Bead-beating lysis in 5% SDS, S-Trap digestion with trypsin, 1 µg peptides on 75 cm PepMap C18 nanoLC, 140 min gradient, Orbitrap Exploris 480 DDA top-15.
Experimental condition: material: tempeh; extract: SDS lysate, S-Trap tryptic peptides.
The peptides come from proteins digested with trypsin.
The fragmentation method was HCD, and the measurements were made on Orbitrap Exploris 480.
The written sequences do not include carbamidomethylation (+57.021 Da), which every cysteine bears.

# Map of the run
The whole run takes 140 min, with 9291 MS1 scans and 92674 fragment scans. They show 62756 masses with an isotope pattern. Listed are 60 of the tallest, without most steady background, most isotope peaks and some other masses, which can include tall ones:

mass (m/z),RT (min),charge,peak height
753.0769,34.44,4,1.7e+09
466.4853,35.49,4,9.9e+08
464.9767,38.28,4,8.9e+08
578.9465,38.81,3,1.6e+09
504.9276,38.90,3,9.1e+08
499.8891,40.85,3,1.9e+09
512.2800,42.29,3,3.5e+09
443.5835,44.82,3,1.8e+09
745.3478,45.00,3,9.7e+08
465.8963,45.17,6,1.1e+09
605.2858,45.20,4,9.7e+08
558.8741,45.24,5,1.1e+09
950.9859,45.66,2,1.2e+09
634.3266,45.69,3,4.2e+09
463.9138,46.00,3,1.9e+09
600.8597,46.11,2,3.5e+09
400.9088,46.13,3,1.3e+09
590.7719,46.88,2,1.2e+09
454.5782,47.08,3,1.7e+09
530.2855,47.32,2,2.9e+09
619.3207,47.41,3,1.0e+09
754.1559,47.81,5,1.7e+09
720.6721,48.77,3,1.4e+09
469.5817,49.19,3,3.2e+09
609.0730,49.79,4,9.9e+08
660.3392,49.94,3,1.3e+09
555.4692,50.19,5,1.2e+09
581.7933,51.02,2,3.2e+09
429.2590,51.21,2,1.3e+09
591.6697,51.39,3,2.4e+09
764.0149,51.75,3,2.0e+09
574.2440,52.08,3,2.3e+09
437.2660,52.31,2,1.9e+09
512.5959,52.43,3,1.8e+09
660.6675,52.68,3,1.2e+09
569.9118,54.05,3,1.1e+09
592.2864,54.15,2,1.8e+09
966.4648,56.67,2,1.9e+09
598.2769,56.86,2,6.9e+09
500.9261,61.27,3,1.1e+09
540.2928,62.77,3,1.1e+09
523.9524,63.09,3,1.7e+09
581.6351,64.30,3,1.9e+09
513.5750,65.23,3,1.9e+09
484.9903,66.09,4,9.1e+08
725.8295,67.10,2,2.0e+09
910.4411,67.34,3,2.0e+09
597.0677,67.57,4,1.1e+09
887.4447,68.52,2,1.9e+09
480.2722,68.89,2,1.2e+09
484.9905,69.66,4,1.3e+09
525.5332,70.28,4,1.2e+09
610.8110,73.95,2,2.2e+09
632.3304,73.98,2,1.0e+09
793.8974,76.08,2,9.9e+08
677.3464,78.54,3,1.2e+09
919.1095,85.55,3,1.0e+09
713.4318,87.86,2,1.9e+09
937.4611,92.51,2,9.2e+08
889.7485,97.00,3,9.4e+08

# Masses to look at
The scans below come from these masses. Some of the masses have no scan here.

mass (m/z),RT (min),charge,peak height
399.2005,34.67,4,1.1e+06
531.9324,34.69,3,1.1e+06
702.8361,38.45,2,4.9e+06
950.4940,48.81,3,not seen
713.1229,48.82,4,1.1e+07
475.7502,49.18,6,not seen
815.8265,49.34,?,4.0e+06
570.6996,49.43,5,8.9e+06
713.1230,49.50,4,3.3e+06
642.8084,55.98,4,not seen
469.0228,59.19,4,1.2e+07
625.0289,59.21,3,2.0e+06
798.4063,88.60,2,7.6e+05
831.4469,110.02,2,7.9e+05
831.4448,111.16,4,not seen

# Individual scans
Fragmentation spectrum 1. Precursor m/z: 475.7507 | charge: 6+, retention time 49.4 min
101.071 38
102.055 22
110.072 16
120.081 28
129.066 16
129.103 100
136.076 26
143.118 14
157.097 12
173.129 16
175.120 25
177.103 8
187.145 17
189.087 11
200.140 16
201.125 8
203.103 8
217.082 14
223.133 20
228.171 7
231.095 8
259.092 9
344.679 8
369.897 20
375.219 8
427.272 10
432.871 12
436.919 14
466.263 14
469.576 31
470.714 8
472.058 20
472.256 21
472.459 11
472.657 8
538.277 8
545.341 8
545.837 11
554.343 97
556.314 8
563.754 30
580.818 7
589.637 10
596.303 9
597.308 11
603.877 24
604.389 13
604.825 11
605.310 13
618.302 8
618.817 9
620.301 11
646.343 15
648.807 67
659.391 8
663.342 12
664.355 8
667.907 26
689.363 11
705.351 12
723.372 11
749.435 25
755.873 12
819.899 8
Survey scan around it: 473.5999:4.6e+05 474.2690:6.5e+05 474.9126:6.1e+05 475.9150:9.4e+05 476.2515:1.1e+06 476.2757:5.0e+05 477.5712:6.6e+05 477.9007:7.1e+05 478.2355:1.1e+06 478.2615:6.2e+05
Explained peaks:
Q immonium	101.071
E immonium	102.055
H immonium	110.072
y1	175.120
y3^2+	223.133
b2	228.171
y5^2+	344.679
b5	427.272
y11^3+	432.871
y7^2+	470.714
y9^2+	563.754
y15^3+	589.637
y10^2+	620.301
y17^3+	646.343
y11^2+	648.807
y18^3+	689.363
y12^2+	705.351
y13^2+	755.873
y14^2+	819.899
Putative IDs:
  VKGAAQGATEAVKQTLGLGEHDQDNRR | 0.99

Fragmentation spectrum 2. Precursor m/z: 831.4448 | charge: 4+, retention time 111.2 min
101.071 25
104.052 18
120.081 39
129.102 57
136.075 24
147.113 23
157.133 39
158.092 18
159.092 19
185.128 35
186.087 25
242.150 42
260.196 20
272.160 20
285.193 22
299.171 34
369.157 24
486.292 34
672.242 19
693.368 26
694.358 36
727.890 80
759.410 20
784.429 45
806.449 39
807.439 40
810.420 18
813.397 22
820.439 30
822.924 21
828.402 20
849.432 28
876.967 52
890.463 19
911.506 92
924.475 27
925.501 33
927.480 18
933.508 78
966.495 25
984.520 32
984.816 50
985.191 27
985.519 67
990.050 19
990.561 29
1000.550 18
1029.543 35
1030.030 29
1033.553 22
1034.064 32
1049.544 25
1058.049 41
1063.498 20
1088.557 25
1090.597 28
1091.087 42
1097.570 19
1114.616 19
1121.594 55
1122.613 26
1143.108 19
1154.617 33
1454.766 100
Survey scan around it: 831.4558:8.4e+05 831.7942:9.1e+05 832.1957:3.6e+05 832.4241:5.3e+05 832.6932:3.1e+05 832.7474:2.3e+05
Explained peaks:
Q immonium	101.071
F immonium	120.081
y1-18	129.102
y1	147.113
y2	260.196
b3	272.160
y4	486.292
y16^2+	924.475
y27^3+	984.520
y18^2+	1049.544
Putative IDs:
  LGTVGVEEVLGLGHLSDFEQQGLESLKPELK selected as M+1 | 0.60
  something unlisted | 0.40

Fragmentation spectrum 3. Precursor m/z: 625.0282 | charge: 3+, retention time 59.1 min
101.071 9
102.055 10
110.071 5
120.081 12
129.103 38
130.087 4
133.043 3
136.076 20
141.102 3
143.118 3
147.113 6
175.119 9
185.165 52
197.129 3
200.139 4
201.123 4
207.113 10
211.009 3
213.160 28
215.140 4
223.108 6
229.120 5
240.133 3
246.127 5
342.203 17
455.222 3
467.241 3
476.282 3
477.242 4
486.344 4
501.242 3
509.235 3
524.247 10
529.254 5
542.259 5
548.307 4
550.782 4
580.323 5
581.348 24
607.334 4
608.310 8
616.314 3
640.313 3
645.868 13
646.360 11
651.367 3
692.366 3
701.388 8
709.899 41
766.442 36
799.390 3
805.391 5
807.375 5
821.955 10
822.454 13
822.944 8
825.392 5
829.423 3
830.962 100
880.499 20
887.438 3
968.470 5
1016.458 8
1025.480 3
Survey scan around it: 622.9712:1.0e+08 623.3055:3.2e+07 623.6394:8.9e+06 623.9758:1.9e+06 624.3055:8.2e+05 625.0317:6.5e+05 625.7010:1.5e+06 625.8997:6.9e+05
Explained peaks:
Q immonium	101.071
E immonium	102.055
H immonium	110.071
y1	175.119
a2	185.165
internal-VE-28	201.123
b2	213.160
internal-VE	229.120
b3	342.203
y8^2+	476.282
y4	486.344
y10^2+	581.348
y11^2+	645.868
y12-17^2+	701.388
y12^2+	709.899
y13^2+	766.442
y14-18^2+	821.955
y14-17^2+	822.454
y14^2+	830.962
y15^2+	880.499
Putative IDs:
  IVEIQEPIGHRDVVLR | 0.99

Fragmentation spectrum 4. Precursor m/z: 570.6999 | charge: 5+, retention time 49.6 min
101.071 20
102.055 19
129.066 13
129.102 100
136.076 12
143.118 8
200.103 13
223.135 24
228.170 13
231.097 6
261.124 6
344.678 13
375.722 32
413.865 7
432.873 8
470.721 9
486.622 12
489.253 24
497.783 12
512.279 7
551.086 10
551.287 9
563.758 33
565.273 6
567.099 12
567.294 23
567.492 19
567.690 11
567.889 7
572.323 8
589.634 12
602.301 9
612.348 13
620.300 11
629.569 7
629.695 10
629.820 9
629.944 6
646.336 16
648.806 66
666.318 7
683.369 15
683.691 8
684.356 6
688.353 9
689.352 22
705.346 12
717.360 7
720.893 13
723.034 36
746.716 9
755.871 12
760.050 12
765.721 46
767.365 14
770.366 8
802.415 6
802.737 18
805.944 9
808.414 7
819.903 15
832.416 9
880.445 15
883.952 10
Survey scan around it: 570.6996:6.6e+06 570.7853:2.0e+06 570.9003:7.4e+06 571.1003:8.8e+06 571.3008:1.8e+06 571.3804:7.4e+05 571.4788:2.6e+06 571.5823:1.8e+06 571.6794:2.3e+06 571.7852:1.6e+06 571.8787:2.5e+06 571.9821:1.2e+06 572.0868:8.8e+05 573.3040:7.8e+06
The same neutral mass as scan 1, at another charge and at about the same time. The peaks in common include scan 1's y11^2+, y11^3+, y12^2+, y13^2+, y14^2+, y15^3+, y17^3+ and y18^3+.
Explained peaks:
Q immonium	101.071
E immonium	102.055
internal-GA	129.066
internal-AQ	200.103
y3^2+	223.135
b2	228.170
internal-TE	231.097
y5^2+	344.678
y10^3+	413.865
y11^3+	432.873
y7^2+	470.721
y9^2+	563.758
precursor-18^5+	567.099
precursor-17^5+	567.294
precursor-17^5+ 13C	567.492
precursor-17^5+ 13C2	567.690
precursor-17^5+ 13C3	567.889
y15^3+	589.634
b7	612.348
y10^2+	620.300
y17^3+	646.336
y11^2+	648.806
y5	688.353
y18^3+	689.352
y12^2+	705.346
b15^2+	720.893
y19^3+	723.034
y20^3+	746.716
y13^2+	755.871
y21^3+	765.721
b24^3+	802.415
b17^2+	805.944
y22^3+	808.414
y14^2+	819.903
y15^2+	883.952
Putative IDs:
  VKGAAQGATEAVKQTLGLGEHDQDNRR | 0.99

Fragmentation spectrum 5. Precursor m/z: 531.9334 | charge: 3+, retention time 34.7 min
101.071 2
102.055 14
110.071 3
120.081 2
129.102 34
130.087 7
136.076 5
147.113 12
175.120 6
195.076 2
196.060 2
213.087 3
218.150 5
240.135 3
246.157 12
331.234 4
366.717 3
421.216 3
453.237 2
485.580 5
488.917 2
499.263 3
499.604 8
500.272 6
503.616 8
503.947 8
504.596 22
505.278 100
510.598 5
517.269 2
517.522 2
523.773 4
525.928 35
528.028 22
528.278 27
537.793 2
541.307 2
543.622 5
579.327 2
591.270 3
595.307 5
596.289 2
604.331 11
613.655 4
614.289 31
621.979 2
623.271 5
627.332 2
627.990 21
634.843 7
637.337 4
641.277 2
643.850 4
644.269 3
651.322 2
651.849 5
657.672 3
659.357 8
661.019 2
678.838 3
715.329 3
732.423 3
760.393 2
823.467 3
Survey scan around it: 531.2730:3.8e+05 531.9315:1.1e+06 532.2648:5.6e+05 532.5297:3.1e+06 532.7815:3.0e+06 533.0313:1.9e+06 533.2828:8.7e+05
Explained peaks:
a1	102.055
y1-18	129.102
y1-17	130.087
y1	147.113
b2-64	213.087
y2	218.150
y3	331.234
y7^2+	366.717
y14^3+	488.917
precursor-64^3+	510.598
precursor-18^3+	525.928
y11^2+	537.793
y12^2+	595.307
y6	604.331
b12-18^2+	623.271
b6-18	644.269
y13^2+	659.357
b14-18^2+	715.329
y7	732.423
Putative IDs:
  EM[Oxidation]KDAAAEKASDIAK | 0.99

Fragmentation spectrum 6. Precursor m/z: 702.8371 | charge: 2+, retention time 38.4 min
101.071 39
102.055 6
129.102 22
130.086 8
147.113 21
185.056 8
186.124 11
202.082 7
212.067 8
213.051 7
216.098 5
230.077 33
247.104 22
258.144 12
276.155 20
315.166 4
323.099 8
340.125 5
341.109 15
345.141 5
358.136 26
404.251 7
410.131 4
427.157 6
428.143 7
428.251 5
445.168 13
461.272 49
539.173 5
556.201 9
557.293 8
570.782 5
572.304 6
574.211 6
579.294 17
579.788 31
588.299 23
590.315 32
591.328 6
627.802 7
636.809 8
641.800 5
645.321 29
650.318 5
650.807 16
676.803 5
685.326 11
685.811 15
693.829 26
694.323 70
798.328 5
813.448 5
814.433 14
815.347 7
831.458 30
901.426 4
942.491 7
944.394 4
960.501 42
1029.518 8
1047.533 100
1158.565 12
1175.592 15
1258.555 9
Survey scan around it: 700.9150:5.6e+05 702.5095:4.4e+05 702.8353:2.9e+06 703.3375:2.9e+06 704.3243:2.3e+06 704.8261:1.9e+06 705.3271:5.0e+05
Explained peaks:
Q immonium	101.071
E immonium	102.055
y1-18	129.102
y1-17	130.086
y1	147.113
internal-GK	186.124
a2	202.082
b2-18	212.067
b2-17	213.051
internal-QS	216.098
b2	230.077
y2-18	258.144
y2	276.155
internal-EGK	315.166
b3-18	340.125
b3-17	341.109
internal-QSE	345.141
b3	358.136
y3	404.251
b4-18	427.157
b4-17	428.143
internal-LEGK	428.251
b4	445.168
y4	461.272
b5-18	556.201
y5-18	572.304
b5	574.211
y10-18^2+	579.294
y10-17^2+	579.788
y10^2+	588.299
y5	590.315
y11-17^2+	636.809
y11^2+	645.321
precursor-18^2+	693.829
precursor-17^2+	694.323
b7-17	798.328
y7-18	813.448
y7-17	814.433
b7	815.347
y7	831.458
y8-18	942.491
b8	944.394
y8	960.501
y9-18	1029.518
y9	1047.533
y10-17	1158.565
y10	1175.592
b11	1258.555
Putative IDs:
  DNQSEQLEGKEK | 0.99

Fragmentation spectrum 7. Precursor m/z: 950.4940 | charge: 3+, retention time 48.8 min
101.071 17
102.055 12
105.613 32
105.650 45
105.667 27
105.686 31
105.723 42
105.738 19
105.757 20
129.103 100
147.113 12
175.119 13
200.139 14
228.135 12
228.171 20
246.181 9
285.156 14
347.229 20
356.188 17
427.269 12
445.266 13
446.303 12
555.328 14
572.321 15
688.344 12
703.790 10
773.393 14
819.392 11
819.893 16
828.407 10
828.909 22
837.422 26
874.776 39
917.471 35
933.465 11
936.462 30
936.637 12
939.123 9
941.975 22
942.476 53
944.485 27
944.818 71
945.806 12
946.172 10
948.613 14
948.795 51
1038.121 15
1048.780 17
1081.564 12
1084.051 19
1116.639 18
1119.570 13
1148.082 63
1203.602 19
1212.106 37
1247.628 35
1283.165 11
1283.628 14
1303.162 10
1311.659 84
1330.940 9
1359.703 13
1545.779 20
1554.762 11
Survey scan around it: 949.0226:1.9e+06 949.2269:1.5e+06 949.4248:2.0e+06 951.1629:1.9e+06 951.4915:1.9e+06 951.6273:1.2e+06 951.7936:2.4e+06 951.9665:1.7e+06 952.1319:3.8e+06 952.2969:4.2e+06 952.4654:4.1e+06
The same neutral mass as scan 1, in a different charge state. The peaks in common include scan 1's b2, b5, y1 and y14^2+.
Explained peaks:
Q immonium	101.071
E immonium	102.055
y1	175.119
internal-GLG	228.135
b2	228.171
b5	427.269
y3	445.266
b6	555.328
y5	688.344
y14^2+	819.893
y25^3+	874.776
y26^3+	917.471
precursor-18^3+	944.485
precursor-17^3+	944.818
b22^2+	1081.564
y19^2+	1084.051
y20^2+	1119.570
y21^2+	1148.082
y22-17^2+	1203.602
y22^2+	1212.106
y23^2+	1247.628
y25-17^2+	1303.162
y25^2+	1311.659
Putative IDs:
  VKGAAQGATEAVKQTLGLGEHDQDNRR | 0.90

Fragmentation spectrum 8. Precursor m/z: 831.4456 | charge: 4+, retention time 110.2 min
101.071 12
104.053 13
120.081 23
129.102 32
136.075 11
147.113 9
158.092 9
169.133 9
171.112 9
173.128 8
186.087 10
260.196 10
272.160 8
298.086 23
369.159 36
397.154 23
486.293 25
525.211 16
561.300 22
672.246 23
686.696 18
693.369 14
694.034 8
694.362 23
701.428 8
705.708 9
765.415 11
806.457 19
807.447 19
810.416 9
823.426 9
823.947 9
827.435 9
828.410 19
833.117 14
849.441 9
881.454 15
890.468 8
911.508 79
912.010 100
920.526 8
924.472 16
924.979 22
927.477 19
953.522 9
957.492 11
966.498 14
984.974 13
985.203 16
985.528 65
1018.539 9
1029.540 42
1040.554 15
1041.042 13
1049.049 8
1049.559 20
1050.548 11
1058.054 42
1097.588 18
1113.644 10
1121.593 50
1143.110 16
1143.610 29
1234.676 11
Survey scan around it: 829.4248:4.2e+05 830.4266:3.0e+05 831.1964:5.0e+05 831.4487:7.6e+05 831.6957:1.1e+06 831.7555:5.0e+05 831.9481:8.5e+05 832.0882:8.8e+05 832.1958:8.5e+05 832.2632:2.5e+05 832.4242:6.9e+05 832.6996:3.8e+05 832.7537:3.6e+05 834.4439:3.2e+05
Explained peaks:
Q immonium	101.071
F immonium	120.081
y1-18	129.102
y1	147.113
b2	171.112
y2	260.196
b3	272.160
y4	486.293
y16^2+	924.472
y16^2+ 13C	924.979
y18-18^2+	1040.554
b20^2+	1041.042
y18^2+	1049.559
y10	1113.644
Putative IDs:
  LGTVGVEEVLGLGHLSDFEQQGLESLKPELK selected as M+1 | 0.70
  LGTVGVEEVLGLGHLSDFEQQ[Deamidated]GLESLKPELK | 0.10
  LGTVGVEEVLGLGHLSDFEQ[Deamidated]QGLESLKPELK | 0.05

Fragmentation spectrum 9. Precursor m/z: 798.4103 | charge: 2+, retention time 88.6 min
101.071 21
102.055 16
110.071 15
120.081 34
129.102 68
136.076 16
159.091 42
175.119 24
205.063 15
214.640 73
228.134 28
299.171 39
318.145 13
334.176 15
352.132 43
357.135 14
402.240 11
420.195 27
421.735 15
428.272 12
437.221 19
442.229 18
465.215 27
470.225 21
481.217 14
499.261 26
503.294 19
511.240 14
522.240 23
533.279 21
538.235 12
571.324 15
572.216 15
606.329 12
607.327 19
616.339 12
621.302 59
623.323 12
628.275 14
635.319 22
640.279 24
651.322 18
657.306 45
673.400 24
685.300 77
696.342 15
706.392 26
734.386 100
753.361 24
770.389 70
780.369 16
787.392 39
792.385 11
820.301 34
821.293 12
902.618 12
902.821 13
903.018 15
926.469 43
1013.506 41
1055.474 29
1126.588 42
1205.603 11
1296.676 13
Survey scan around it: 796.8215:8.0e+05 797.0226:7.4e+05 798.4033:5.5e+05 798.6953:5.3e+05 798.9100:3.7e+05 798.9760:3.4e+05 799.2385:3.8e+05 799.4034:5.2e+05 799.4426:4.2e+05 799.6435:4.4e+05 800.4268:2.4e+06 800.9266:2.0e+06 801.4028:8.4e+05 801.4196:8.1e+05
Explained peaks:
Y immonium	136.076
y1	175.119
b4	357.135
y3	402.240
a5	442.229
b5	470.225
y7	926.469
y8	1013.506
y9	1126.588
y11	1296.676
Putative IDs:
  DPSGILSPYTYNLR | 0.90

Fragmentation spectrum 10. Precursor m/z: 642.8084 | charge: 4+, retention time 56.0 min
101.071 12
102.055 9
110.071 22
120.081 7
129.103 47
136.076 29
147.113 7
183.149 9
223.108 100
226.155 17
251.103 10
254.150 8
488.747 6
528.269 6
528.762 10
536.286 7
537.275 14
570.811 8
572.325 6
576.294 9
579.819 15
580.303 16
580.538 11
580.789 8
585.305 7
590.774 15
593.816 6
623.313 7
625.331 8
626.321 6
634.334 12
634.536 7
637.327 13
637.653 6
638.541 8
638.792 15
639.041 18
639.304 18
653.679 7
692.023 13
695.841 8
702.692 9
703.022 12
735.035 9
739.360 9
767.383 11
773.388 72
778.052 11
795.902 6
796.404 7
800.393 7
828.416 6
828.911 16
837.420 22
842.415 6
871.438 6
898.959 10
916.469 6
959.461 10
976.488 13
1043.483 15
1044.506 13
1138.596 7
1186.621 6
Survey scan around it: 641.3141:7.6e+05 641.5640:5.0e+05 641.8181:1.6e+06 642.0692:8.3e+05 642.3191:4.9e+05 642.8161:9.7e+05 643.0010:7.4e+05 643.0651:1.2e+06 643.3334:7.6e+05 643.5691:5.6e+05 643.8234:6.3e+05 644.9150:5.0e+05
Explained peaks:
Q immonium	101.071
H immonium	110.071
Y immonium	136.076
a2	223.108
b2	251.103
b14^3+	528.269
y4	536.286
y10^2+	590.774
y5	637.327
y11-17^2+	638.792
y12^2+	695.841
y18^3+	702.692
y18^3+ 13C	703.022
y13^2+	739.360
y20^3+	773.388
y14^2+	795.902
y14^2+ 13C	796.404
y6	800.393
y7	871.438
y16^2+	916.469
y17-17^2+	976.488
y9	1043.483
y18-18^2+	1044.506
Putative IDs:
  SYPDHHQILSPIHGDAYTYTPR | 0.99

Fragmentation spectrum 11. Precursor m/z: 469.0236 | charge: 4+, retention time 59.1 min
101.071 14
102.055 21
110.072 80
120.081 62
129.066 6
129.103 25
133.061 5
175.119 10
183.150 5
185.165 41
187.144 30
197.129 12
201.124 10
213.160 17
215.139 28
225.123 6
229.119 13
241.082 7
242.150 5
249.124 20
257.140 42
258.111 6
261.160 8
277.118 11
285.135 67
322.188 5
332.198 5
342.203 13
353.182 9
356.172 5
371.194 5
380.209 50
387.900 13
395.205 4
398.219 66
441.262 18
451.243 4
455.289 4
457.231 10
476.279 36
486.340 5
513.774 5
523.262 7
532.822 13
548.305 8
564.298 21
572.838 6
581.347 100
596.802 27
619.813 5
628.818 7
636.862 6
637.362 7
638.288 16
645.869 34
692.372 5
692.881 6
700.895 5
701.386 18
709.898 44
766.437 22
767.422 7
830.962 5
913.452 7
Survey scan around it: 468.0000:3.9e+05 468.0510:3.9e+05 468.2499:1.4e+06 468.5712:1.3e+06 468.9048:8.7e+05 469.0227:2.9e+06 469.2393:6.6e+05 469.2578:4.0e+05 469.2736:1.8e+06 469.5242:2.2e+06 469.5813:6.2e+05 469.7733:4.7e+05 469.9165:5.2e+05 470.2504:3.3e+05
Same neutral mass as scan 3, at another charge and at about the same time. Recurring here: scan 3's y1, y4, y8^2+, y10^2+, y11^2+, y12^2+, y13^2+ and y14^2+.
Explained peaks:
Q immonium	101.071
E immonium	102.055
H immonium	110.072
y1	175.119
a2	185.165
internal-VE-28	201.124
b2	213.160
internal-VE	229.119
internal-IQ	242.150
internal-QE	258.111
b3	342.203
internal-EIQ-18	353.182
internal-EIQ	371.194
y10^3+	387.900
b4	455.289
y8^2+	476.279
y4	486.340
y9^2+	532.822
y10-17^2+	572.838
y10^2+	581.347
b11^2+	636.862
b11^2+ 13C	637.362
y11^2+	645.869
y12-18^2+	700.895
y12-17^2+	701.386
y12^2+	709.898
y13^2+	766.437
y14^2+	830.962
Putative IDs:
  IVEIQEPIGHRDVVLR | 0.99

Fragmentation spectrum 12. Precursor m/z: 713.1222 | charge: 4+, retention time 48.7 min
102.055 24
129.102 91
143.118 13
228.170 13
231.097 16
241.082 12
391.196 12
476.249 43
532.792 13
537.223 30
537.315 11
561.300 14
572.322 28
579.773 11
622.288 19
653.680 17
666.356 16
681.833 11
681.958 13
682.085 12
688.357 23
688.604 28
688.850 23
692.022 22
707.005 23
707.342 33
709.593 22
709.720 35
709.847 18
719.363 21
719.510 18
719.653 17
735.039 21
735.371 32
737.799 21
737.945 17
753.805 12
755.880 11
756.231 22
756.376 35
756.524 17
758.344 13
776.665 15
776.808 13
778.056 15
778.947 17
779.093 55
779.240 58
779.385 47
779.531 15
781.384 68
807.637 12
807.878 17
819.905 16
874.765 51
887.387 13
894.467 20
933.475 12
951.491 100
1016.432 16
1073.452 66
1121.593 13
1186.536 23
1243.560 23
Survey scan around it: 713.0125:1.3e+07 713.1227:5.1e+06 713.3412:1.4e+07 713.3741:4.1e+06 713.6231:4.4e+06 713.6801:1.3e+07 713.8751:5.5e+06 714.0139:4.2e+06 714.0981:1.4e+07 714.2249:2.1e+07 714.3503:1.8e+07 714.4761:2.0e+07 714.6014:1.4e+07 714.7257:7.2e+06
Same neutral mass as scan 7, at another charge and at about the same time. Recurring here: that scan's b2, y5, y14^2+ and y25^3+.
Explained peaks:
E immonium	102.055
b2	228.170
b6-18	537.315
b8-17	666.356
y5	688.357
y13^2+	755.880
y14^2+	819.905
y25^3+	874.765
y16^2+	933.475
Putative IDs:
  VKGAAQGATEAVKQTLGLGEHDQDNRR | 0.60
  something unlisted | 0.40
Looks chimeric with: SGEERAQEEGIGIDESKFR [z=3] - b7 758.344, y6 781.384, b8 887.387, y7 894.467, y8 951.491, b9 1016.432, b10 1073.452, y10 1121.593, b11 1186.536, b12 1243.560

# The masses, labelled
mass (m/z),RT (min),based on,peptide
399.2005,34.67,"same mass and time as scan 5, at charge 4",EM[Oxidation]KDAAAEKASDIAK
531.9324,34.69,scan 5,EM[Oxidation]KDAAAEKASDIAK
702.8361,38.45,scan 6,DNQSEQLEGKEK
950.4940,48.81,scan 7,VKGAAQGATEAVKQTLGLGEHDQDNRR
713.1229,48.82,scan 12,VKGAAQGATEAVKQTLGLGEHDQDNRR (uncertain)
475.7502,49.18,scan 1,VKGAAQGATEAVKQTLGLGEHDQDNRR
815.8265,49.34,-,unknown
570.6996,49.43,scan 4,VKGAAQGATEAVKQTLGLGEHDQDNRR
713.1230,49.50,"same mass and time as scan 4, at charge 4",VKGAAQGATEAVKQTLGLGEHDQDNRR
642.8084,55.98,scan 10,SYPDHHQILSPIHGDAYTYTPR
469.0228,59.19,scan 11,IVEIQEPIGHRDVVLR
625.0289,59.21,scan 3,IVEIQEPIGHRDVVLR
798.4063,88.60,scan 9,DPSGILSPYTYNLR
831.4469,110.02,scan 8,LGTVGVEEVLGLGHLSDFEQQGLESLKPELK selected as M+1 (modification uncertain)
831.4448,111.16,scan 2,LGTVGVEEVLGLGHLSDFEQQGLESLKPELK selected as M+1 (uncertain)